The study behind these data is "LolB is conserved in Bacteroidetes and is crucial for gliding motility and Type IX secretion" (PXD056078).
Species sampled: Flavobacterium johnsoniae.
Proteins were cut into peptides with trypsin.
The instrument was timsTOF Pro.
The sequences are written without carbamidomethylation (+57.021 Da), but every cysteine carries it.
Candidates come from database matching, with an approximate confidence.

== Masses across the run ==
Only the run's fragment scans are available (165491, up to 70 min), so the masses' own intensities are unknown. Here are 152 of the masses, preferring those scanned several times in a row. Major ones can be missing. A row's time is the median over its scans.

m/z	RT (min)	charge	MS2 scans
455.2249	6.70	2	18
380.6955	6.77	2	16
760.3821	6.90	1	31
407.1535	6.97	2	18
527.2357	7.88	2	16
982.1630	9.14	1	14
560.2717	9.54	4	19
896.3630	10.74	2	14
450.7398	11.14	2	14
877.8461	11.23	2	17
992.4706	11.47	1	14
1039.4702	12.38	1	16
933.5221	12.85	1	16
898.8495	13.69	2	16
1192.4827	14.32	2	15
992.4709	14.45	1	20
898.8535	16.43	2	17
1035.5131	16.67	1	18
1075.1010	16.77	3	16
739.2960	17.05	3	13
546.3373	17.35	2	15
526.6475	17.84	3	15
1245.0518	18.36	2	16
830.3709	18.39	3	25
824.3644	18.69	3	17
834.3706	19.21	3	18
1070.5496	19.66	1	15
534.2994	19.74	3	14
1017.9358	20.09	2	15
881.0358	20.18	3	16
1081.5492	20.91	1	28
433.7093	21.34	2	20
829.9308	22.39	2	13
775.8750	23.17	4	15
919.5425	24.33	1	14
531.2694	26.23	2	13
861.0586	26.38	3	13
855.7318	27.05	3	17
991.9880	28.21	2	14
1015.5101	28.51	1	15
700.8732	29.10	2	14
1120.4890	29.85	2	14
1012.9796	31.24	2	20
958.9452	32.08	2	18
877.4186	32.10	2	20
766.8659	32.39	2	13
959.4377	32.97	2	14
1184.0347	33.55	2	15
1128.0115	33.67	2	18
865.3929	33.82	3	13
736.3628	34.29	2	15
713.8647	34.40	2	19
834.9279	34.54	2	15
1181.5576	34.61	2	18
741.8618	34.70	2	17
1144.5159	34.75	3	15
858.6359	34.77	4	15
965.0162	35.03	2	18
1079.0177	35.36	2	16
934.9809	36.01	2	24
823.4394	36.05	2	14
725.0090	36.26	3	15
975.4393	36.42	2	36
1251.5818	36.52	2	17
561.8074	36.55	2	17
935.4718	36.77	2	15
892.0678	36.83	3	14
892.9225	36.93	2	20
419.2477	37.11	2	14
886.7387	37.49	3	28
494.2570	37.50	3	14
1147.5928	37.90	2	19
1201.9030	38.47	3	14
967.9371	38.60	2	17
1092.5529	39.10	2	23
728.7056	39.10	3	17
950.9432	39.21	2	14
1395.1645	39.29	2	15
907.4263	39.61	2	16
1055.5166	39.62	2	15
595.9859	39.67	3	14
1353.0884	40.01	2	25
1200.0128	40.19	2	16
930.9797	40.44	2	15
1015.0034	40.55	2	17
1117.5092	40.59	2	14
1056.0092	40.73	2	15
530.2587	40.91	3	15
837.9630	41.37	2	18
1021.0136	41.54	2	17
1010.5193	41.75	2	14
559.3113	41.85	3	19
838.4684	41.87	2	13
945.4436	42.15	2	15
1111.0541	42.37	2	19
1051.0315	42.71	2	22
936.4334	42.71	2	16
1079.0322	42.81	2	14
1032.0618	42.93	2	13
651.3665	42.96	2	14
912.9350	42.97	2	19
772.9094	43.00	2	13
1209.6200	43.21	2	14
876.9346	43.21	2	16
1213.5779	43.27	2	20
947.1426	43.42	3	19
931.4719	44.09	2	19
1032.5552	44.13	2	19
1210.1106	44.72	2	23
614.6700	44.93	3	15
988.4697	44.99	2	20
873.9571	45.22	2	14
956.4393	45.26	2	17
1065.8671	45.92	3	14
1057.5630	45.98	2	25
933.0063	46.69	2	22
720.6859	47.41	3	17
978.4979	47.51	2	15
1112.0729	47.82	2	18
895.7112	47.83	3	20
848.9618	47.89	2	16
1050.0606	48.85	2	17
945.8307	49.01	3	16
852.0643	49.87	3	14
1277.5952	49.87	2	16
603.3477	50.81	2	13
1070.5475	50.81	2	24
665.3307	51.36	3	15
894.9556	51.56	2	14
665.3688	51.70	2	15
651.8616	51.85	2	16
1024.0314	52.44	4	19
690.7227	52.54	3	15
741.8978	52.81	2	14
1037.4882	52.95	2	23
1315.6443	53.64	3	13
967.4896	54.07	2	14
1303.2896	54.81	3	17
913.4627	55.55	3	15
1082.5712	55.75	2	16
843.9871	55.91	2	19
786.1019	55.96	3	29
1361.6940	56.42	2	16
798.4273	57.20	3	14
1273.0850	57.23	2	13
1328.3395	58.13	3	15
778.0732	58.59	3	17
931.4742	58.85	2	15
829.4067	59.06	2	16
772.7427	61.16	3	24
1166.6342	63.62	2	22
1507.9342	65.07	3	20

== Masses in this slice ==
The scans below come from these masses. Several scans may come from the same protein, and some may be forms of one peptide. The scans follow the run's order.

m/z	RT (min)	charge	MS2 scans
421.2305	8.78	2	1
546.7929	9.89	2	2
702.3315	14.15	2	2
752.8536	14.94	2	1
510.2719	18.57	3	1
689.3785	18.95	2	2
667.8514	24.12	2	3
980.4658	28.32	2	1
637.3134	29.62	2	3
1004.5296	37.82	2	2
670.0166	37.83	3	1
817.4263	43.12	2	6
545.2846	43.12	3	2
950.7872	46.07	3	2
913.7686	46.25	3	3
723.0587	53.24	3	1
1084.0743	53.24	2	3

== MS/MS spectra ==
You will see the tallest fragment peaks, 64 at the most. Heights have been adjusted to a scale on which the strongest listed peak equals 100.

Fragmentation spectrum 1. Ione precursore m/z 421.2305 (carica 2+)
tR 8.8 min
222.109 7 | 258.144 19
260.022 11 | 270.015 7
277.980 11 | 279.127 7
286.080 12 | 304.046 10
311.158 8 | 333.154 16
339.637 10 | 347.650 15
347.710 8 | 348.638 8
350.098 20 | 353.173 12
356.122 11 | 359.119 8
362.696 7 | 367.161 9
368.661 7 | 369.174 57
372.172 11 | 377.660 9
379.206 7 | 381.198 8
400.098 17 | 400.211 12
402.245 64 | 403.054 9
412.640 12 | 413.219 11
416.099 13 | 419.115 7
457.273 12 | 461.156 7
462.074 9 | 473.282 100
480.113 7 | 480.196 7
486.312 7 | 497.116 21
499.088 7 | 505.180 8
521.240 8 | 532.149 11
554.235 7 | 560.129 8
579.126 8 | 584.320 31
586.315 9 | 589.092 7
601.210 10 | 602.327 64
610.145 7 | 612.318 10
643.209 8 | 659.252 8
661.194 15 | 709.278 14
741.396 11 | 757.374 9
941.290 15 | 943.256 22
What each peak is:
b(3)	369.174
y(4)	402.245
y(5)	473.282
y(6)-H2O	584.320
y(6)	602.327
Top hit: [Gln->pyro-Glu]-QKEAGVAR, probability 90%
Source protein: Aminomethyltransferase (gcvT, A0A1M7BDJ6)

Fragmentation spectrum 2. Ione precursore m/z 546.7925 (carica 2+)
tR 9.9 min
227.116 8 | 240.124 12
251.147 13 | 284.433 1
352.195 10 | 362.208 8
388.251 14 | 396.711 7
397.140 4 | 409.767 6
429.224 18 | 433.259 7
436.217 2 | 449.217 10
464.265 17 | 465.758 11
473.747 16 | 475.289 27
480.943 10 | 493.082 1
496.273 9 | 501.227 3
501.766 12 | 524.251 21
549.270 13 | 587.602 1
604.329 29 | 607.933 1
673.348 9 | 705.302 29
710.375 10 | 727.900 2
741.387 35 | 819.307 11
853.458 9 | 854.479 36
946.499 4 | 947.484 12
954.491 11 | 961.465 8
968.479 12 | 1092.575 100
What each peak is:
b(3)	352.195
y(4)	388.251
b(8)-H2O^2	429.224
b(9)^2	473.747
y(5)	475.289
y(9)^2	496.273
y(6)	604.329
y(7)	741.387
y(8)	854.479
precursor	1092.575
Top hit: THIHESLGAK, probability 99%
Source protein: Aminomethyltransferase (gcvT, A0A1M7BDJ6)

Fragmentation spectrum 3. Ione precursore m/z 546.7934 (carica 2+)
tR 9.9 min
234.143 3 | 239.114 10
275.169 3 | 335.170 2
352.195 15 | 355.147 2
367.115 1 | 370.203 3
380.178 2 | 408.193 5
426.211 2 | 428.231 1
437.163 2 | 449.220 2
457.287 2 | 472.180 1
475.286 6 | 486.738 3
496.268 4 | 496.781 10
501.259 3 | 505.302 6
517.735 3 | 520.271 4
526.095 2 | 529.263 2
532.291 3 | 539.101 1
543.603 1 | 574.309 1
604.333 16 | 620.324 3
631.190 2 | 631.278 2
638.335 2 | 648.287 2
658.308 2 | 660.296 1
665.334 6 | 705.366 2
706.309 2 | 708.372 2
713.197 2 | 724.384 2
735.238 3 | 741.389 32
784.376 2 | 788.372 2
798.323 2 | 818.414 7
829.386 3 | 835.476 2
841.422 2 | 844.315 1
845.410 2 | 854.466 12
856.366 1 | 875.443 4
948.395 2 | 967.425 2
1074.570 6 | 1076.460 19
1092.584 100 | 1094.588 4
Same precursor as scan 2 and at about the same time. The peaks in common include scan 2's b(3), y(5), y(6), y(7), y(8) and y(9)^2.
What each peak is:
b(2)	239.114
y(3)	275.169
b(3)	352.195
y(5)	475.286
y(9)^2	496.268
y(6)	604.333
y(7)	741.389
b(7)	818.414
y(8)	854.466
b(8)	875.443
precursor	1092.584
Top hit: THIHESLGAK, probability 99%
Source protein: Aminomethyltransferase (gcvT, A0A1M7BDJ6)

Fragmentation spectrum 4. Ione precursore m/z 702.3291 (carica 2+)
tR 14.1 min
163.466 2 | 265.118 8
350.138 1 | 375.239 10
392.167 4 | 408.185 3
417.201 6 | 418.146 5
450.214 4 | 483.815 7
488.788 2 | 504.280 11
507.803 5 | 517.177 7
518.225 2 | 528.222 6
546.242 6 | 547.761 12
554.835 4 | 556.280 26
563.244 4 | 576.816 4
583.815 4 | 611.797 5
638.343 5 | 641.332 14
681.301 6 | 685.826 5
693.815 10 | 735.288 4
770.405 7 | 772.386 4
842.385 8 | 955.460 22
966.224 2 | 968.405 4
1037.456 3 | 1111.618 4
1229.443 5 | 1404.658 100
What each peak is:
a(2)	265.118
b(3)	350.138
y(3)	375.239
y(4)	504.280
y(10)-NH3^2	547.761
y(10)^2	556.280
b(5)	563.244
y(11)-H2O^2	611.797
y(5)	641.332
precursor-NH3^2	693.815
y(8)	955.460
Top hit: YEGVNAEHETVR, probability 99%
Source protein: Aminomethyltransferase (gcvT, A0A1M7BDJ6)

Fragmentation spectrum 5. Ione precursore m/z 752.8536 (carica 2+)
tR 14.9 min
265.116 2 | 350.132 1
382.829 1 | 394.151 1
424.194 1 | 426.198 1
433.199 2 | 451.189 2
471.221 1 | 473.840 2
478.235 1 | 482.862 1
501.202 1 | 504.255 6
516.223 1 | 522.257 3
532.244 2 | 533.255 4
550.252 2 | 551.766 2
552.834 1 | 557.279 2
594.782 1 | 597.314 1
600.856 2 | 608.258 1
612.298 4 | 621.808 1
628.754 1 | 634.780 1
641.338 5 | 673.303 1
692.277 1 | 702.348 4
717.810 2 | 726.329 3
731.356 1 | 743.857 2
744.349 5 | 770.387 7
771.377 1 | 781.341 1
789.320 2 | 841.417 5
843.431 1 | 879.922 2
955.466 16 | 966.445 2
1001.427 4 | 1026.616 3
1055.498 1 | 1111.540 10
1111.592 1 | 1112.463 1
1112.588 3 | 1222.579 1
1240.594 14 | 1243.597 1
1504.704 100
Compared with scan 4, this peptide measures about 101.05 Da heavier. Recurring here: scan 4's y(5) and y(8). Moved by the same mass: that scan's b(3) to 451.189 (b(4) here).
What each peak is:
b(2)	265.116
b(4)	451.189
y(8)^2	478.235
a(5)	522.257
b(5)-H2O	532.244
b(5)	550.252
y(11)-NH3^2	612.298
y(5)	641.338
precursor-H2O^2	743.857
precursor-NH3^2	744.349
y(6)	770.387
y(7)	841.417
y(8)	955.466
b(9)	1001.427
y(10)	1111.540
b(10)-H2O	1112.463
y(11)-H2O	1222.579
y(11)	1240.594
precursor	1504.704
Top hit: TYEGVNAEHETVR, probability 99%
Source protein: Aminomethyltransferase (gcvT, A0A1M7BDJ6)

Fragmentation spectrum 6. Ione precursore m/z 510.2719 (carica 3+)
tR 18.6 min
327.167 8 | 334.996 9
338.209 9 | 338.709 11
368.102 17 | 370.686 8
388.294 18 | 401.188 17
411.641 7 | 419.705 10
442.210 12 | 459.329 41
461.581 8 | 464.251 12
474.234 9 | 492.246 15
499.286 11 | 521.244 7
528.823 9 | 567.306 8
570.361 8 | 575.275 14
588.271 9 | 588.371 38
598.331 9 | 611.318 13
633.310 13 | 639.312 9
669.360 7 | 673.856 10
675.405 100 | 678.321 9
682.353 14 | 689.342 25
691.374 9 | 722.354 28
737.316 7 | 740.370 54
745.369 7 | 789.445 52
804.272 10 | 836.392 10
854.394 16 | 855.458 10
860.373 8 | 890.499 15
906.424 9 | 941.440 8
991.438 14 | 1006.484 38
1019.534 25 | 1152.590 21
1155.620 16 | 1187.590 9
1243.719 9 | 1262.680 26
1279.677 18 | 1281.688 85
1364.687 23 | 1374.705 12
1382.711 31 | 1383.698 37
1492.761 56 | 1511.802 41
What each peak is:
y(6)^2	338.209
b(6)^2	370.686
y(3)	388.294
y(4)	459.329
a(4)	464.251
b(4)-H2O	474.234
b(4)	492.246
y(5)-H2O	570.361
y(5)	588.371
a(5)	611.318
b(5)	639.312
y(6)	675.405
y(12)-H2O^2	682.353
y(12)^2	691.374
b(6)-H2O	722.354
b(6)	740.370
y(7)	789.445
b(7)-H2O	836.392
b(7)	854.394
y(8)	890.499
b(8)	941.440
y(10)	1152.590
y(11)-H2O	1262.680
b(12)-H2O	1364.687
b(12)	1382.711
Top hit: FTKDFTNSEALKK, probability 99%
Source protein: Aminomethyltransferase (gcvT, A0A1M7BDJ6)

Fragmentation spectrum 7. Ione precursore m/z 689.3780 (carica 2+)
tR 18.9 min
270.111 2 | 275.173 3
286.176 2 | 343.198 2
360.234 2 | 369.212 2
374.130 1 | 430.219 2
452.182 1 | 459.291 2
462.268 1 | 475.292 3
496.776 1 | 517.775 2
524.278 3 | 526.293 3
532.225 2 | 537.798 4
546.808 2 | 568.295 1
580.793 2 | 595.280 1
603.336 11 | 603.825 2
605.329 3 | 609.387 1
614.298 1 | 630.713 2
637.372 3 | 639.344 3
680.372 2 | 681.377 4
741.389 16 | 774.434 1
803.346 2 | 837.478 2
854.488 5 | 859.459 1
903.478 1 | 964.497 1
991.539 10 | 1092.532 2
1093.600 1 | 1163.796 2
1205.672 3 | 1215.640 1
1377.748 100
Compared with scan 3, this peptide measures about 285.17 Da heavier. The peaks in common include scan 3's y(3), y(5) and y(7). Moved by the same mass: that scan's b(2) to 524.278 (b(5) here), b(3) to 637.372 (b(6) here).
What each peak is:
y(3)	275.173
b(3)	286.176
b(4)-H2O	369.212
y(5)	475.292
b(5)	524.278
y(10)-H2O^2	537.798
y(10)^2	546.808
y(11)^2	603.336
b(6)	637.372
precursor-H2O^2	680.372
y(7)	741.389
b(7)	774.434
y(8)	854.488
b(8)	903.478
y(9)	991.539
y(11)	1205.672
Top hit: TALTHIHESLGAK, probability 99%
Source protein: Aminomethyltransferase (gcvT, A0A1M7BDJ6)

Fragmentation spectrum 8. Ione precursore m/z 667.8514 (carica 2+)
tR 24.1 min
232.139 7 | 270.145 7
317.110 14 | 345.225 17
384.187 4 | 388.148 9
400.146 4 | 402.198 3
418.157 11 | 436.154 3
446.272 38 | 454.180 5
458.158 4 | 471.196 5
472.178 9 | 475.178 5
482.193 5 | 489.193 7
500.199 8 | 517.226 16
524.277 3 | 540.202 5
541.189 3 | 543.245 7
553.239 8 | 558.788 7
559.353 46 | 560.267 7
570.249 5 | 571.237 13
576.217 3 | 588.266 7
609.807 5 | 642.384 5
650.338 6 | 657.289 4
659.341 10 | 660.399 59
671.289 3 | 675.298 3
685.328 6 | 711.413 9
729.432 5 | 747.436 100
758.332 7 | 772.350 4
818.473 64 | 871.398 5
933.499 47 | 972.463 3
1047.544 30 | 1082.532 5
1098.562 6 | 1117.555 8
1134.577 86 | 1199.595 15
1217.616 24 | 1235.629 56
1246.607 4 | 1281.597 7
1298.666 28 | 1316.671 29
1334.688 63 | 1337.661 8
What each peak is:
y(2)	232.139
b(3)-H2O	270.145
internal SND	317.110
y(3)	345.225
b(4)-H2O	384.187
internal SNDA	388.148
b(4)	402.198
internal TSND	418.157
y(4)	446.272
b(5)-NH3	500.199
b(5)	517.226
y(10)^2	524.277
y(11)-H2O^2	558.788
y(5)	559.353
a(6)	560.267
b(6)-H2O	570.249
b(6)-NH3	571.237
b(6)	588.266
y(12)-NH3^2	609.807
b(7)-H2O	657.289
precursor-NH3^2	659.341
y(6)	660.399
b(7)	675.298
y(7)-H2O	729.432
y(7)	747.436
b(8)-H2O	758.332
y(8)	818.473
y(9)	933.499
b(10)-H2O	972.463
y(10)	1047.544
y(11)-NH3	1117.555
y(11)	1134.577
y(12)-H2O	1217.616
y(12)	1235.629
precursor	1334.688
Top hit: VTSNDASTLTIGR, probability 99%
Source protein: Aminomethyltransferase (gcvT, A0A1M7BDJ6)

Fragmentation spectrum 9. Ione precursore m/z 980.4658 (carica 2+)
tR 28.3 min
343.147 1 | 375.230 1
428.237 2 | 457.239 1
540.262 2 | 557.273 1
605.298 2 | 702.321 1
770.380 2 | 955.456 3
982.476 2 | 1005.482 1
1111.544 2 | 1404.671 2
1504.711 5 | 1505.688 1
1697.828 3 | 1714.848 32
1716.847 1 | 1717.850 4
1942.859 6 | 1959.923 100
Relative to scan 5, the neutral mass is about 455.22 Da heavier. The peaks in common include that scan's y(6), y(8) and y(10). Shifted by that mass: that scan's b(5) to 1005.482 (b(9) here).
What each peak is:
b(3)	343.147
y(3)	375.230
b(5)	557.273
y(12)^2	702.321
y(6)	770.380
y(8)	955.456
b(9)	1005.482
y(10)	1111.544
y(13)	1504.711
y(15)-NH3	1697.828
y(15)	1714.848
precursor	1959.923
Top hit: NMPITYEGVNAEHETVR, probability 99%
Source protein: Aminomethyltransferase (gcvT, A0A1M7BDJ6)

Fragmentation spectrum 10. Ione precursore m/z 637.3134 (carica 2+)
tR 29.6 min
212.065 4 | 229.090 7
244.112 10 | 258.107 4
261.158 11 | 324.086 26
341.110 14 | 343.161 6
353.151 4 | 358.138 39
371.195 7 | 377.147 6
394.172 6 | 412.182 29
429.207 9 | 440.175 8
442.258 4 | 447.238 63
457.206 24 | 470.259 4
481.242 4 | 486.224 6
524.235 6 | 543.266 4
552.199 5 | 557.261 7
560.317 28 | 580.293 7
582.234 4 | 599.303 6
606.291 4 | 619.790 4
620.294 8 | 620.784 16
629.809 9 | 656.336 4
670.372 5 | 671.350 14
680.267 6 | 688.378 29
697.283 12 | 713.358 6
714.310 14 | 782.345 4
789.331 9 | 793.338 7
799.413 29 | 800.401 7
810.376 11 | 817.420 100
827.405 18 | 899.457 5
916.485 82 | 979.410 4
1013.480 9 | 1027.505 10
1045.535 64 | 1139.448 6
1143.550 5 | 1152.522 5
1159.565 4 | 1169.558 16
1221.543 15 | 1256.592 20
What each peak is:
b(2)-NH3	212.065
b(2)	229.090
internal EQ	258.107
y(2)	261.158
b(3)-NH3	341.110
internal NEV	343.161
b(3)	358.138
internal EQI	371.195
b(4)-NH3	440.175
y(3)	447.238
b(4)	457.206
internal VEQI	470.259
internal EVEQ	486.224
y(4)	560.317
y(9)^2	580.293
y(5)-NH3	671.350
y(5)	688.378
b(6)-NH3	697.283
b(6)	714.310
y(6)-H2O	799.413
y(6)-NH3	800.401
b(7)-NH3	810.376
y(6)	817.420
b(7)	827.405
y(7)-NH3	899.457
y(7)	916.485
b(8)	1013.480
y(8)-H2O	1027.505
y(8)	1045.535
y(9)	1159.565
Top hit: NNEVEQIWNK, probability 99%
Source protein: Aminomethyltransferase (gcvT, A0A1M7BDJ6)

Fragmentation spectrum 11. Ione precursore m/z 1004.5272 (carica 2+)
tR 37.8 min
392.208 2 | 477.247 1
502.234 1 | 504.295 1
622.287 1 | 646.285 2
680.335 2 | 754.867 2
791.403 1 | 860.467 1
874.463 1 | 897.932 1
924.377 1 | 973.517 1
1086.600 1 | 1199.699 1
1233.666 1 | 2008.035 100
What each peak is:
b(5)	646.285
y(8)	874.463
y(9)	973.517
y(10)	1086.600
y(11)	1199.699
b(10)	1233.666
precursor	2008.035
Top hit: MKEEQYLLVVNASNIEK, probability 90%
Source protein: Aminomethyltransferase (gcvT, A0A1M7BDJ6)

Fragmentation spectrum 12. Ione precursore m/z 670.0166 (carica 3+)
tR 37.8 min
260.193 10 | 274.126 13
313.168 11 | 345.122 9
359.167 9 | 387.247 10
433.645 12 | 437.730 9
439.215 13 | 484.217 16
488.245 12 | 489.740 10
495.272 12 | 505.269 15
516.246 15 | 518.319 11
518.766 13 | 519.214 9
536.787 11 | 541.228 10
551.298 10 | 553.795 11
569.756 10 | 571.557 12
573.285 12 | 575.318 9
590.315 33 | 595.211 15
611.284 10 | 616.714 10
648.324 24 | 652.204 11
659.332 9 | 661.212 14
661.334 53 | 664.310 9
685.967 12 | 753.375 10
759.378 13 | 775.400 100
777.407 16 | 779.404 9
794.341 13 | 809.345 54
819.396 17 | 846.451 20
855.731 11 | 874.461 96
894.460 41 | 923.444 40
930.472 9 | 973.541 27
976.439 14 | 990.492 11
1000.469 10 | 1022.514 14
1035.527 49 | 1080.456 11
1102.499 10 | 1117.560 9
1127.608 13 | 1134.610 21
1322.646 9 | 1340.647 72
What each peak is:
y(8)^2	437.730
y(5)-NH3	573.285
y(5)	590.315
b(13)^2	753.375
y(7)	775.400
b(6)	809.345
y(8)	874.461
y(9)	973.541
b(8)	1035.527
b(9)-NH3	1117.560
Top hit: MKEEQYLLVVNASNIEK, probability 90%
Source protein: Aminomethyltransferase (gcvT, A0A1M7BDJ6)

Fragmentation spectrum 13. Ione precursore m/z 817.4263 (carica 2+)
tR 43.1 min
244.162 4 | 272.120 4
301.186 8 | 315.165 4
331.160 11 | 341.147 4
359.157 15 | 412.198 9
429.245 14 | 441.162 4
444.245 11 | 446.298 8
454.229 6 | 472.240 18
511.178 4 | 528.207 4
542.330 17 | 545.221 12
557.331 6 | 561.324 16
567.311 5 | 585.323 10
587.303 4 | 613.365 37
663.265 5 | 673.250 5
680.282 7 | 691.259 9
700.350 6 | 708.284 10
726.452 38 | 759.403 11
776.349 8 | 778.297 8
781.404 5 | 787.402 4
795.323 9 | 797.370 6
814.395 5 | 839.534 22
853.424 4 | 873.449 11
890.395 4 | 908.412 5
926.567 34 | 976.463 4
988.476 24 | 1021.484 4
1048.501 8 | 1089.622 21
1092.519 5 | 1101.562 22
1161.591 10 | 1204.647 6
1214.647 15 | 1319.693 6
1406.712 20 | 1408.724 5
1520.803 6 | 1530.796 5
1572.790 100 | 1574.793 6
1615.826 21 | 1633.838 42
What each peak is:
y(2)	244.162
y(3)	301.186
b(3)	315.165
y(4)	429.245
y(5)	542.330
b(5)	545.221
y(6)	613.365
b(6)-NH3	691.259
b(6)	708.284
y(7)	726.452
b(7)-NH3	778.297
b(7)	795.323
y(8)	839.534
b(8)-H2O	890.395
b(8)	908.412
y(9)	926.567
b(9)	1021.484
y(10)	1089.622
b(10)	1092.519
y(11)	1204.647
y(12)	1319.693
y(13)	1406.712
precursor	1633.838
Top hit: NLSDDYSLLAIQGPK, probability 99%
Source protein: Aminomethyltransferase (gcvT, A0A1M7BDJ6)

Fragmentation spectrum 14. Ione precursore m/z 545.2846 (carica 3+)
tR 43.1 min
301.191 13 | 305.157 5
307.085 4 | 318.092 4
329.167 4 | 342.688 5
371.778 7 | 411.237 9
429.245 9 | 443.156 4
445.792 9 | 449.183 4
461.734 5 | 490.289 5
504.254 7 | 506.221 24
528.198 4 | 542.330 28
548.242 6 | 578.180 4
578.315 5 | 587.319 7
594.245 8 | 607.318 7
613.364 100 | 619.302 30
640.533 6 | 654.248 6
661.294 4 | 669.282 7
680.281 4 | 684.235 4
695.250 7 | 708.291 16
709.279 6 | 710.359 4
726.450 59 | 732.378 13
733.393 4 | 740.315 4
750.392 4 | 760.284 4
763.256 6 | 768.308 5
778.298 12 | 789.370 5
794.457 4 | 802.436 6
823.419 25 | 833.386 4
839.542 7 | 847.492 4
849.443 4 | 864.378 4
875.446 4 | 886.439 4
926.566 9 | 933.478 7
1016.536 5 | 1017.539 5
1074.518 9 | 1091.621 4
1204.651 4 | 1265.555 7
The same neutral mass as scan 13, at another charge and at about the same time. Shared peaks include that scan's y(3), y(4), y(5), y(6), y(7), y(8), y(9) and y(11).
What each peak is:
y(3)	301.191
internal SDD	318.092
y(4)-H2O	411.237
y(4)	429.245
b(5)-NH3	528.198
y(5)	542.330
y(6)	613.364
b(6)	708.291
y(7)	726.450
b(7)-NH3	778.298
y(8)	839.542
y(9)	926.566
b(10)-H2O	1074.518
y(11)	1204.651
Top hit: NLSDDYSLLAIQGPK, probability 99%
Source protein: Aminomethyltransferase (gcvT, A0A1M7BDJ6)

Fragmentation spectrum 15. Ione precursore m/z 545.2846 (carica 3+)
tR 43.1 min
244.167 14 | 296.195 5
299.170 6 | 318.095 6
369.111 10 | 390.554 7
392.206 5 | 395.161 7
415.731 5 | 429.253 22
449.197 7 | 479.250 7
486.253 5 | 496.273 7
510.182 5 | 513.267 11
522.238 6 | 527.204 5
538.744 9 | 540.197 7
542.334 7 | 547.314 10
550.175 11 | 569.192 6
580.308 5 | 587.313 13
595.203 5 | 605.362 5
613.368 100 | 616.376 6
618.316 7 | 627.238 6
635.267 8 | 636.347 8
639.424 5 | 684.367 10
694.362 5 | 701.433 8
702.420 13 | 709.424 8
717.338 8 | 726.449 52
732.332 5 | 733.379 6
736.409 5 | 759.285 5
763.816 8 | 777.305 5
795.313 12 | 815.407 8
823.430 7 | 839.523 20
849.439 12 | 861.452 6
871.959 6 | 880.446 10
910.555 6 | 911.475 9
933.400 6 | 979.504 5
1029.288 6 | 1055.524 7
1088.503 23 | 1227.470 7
Same precursor as scan 14 and at about the same time. Recurring here: that scan's y(4), y(5), y(6), y(7) and y(8).
What each peak is:
y(2)	244.167
internal IQG	299.170
internal SDD	318.095
y(4)	429.253
b(5)-H2O	527.204
y(5)	542.334
y(6)	613.368
y(7)-NH3	709.424
y(7)	726.449
b(7)-H2O	777.305
b(7)	795.313
y(8)	839.523
Top hit: NLSDDYSLLAIQGPK, probability 90%
Source protein: Aminomethyltransferase (gcvT, A0A1M7BDJ6)

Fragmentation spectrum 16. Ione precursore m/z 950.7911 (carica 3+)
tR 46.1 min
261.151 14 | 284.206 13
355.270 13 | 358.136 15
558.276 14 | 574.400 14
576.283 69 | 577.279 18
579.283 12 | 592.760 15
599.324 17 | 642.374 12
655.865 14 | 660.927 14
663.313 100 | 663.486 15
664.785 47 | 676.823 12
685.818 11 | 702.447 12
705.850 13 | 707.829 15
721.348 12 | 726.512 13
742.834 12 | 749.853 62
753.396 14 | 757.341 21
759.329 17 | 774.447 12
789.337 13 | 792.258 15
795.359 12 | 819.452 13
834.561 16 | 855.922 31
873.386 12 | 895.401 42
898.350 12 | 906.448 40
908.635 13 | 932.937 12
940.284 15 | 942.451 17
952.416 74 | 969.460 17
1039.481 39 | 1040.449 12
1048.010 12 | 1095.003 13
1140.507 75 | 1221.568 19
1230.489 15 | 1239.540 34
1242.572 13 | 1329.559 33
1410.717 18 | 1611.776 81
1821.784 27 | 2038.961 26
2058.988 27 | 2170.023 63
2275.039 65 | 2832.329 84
What each peak is:
y(2)	261.151
internal GEGN	358.136
y(5)-H2O	558.276
y(5)	576.283
y(6)	663.313
b(12)^2	664.785
y(13)^2	676.823
b(14)^2	749.853
b(6)	757.341
b(16)^2	855.922
y(8)	895.401
b(17)^2	906.448
y(9)	952.416
b(19)-H2O^2	969.460
b(9)-H2O	1040.449
y(11)	1140.507
y(12)-H2O	1221.568
b(15)	1611.776
b(20)-H2O	2038.961
b(21)-H2O	2170.023
b(22)	2275.039
Top hit: HDYEIVDGEGNVIGIVTSGTMSPSMNK, probability 90%
Source protein: Aminomethyltransferase (gcvT, A0A1M7BDJ6)

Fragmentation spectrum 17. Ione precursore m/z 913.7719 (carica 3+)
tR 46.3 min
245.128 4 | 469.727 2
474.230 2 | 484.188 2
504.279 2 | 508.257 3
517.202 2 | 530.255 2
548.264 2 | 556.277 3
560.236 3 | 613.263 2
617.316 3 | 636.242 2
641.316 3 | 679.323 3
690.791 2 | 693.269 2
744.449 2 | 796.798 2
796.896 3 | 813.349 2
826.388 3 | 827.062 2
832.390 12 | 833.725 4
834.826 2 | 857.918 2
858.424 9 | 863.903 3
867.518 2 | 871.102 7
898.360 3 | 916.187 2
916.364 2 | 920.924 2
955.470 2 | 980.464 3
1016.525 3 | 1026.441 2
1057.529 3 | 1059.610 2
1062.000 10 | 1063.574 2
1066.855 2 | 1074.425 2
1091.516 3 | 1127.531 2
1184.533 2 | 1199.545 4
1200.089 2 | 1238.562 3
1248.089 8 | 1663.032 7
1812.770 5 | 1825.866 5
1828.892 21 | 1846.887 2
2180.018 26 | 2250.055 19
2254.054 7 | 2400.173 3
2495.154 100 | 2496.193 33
Against scan 4, this peptide measures about 1335.65 Da heavier. Recurring here: scan 4's y(4), y(8) and y(10)^2.
What each peak is:
b(2)	245.128
y(8)-NH3^2	469.727
y(4)	504.279
y(10)^2	556.277
b(6)	617.316
y(22)^3	832.390
y(15)^2	857.918
y(8)	955.470
y(17)^2	980.464
y(18)^2	1062.000
y(21)^2	1199.545
y(22)^2	1248.089
y(19)	2180.018
y(22)	2495.154
Top hit: MLPFAGYNMPITYEGVNAEHETVR, probability 90%
Source protein: Aminomethyltransferase (gcvT, A0A1M7BDJ6)

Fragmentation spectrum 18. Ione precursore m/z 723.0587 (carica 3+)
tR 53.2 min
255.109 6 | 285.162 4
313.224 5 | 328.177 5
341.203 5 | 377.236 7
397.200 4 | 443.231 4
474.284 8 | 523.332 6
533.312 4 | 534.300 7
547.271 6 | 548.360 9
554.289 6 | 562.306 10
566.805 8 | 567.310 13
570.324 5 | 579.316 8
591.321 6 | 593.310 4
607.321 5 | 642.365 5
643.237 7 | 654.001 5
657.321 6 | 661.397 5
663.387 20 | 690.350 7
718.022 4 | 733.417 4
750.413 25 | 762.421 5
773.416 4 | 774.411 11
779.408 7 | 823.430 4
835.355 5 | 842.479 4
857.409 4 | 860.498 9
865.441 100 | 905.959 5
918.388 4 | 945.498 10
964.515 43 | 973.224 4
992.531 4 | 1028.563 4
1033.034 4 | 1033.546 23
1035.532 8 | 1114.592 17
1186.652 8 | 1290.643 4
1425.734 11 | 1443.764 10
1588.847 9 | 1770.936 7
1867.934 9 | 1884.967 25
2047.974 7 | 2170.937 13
What each peak is:
y(4)	548.360
b(7)-H2O	642.365
y(5)	663.387
y(6)	750.413
b(9)-H2O	842.479
b(9)	860.498
y(7)	865.441
y(8)	964.515
b(11)-NH3	1028.563
y(9)	1035.532
b(12)-H2O	1114.592
y(12)-NH3	1290.643
y(15)-H2O	1588.847
Top hit: GIGLGYVTVANSAVDSDIFIR, probability 90%
Source protein: Aminomethyltransferase (gcvT, A0A1M7BDJ6)

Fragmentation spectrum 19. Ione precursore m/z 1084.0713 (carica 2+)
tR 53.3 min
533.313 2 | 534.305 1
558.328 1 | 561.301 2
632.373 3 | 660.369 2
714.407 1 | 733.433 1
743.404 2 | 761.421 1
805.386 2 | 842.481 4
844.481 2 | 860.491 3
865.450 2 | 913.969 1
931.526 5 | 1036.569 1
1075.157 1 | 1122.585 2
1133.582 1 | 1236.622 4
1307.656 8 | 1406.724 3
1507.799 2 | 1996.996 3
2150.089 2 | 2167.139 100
What each peak is:
a(6)	533.313
b(6)	561.301
a(7)	632.373
b(7)	660.369
b(8)-H2O	743.404
b(8)	761.421
b(9)-H2O	842.481
b(9)	860.491
y(7)	865.450
y(17)^2	913.969
b(10)	931.526
y(10)	1122.585
y(11)	1236.622
y(12)	1307.656
y(13)	1406.724
y(14)	1507.799
y(19)	1996.996
precursor	2167.139
Top hit: GIGLGYVTVANSAVDSDIFIR, probability 90%
Source protein: Aminomethyltransferase (gcvT, A0A1M7BDJ6)

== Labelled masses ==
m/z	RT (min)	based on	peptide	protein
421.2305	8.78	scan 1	[Gln->pyro-Glu]-QKEAGVAR	gcvT
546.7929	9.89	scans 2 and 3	THIHESLGAK	gcvT
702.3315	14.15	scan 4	YEGVNAEHETVR	gcvT
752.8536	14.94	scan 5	TYEGVNAEHETVR	gcvT
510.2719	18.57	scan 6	FTKDFTNSEALKK	gcvT
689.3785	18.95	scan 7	TALTHIHESLGAK	gcvT
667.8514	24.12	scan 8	VTSNDASTLTIGR	gcvT
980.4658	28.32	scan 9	NMPITYEGVNAEHETVR	gcvT
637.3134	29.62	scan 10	NNEVEQIWNK	gcvT
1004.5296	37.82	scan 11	MKEEQYLLVVNASNIEK	gcvT
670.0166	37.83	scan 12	MKEEQYLLVVNASNIEK	gcvT
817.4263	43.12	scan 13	NLSDDYSLLAIQGPK	gcvT
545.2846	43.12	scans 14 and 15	NLSDDYSLLAIQGPK	gcvT
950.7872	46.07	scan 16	HDYEIVDGEGNVIGIVTSGTMSPSMNK	gcvT
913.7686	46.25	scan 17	MLPFAGYNMPITYEGVNAEHETVR	gcvT
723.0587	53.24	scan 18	GIGLGYVTVANSAVDSDIFIR	gcvT
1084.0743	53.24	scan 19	GIGLGYVTVANSAVDSDIFIR	gcvT

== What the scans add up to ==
- Scans 1, 2, 3, 4, 5, 6, 7, 8, 9, 10, 11, 12, 13, 14, 15, 16, 17, 18 and 19: 14 peptides of Aminomethyltransferase (gcvT, A0A1M7BDJ6). These scans cover residues 4-40, 68-80, 102-118, 135-149, 200-209, 260-280 and 295-342 of its 360 residues.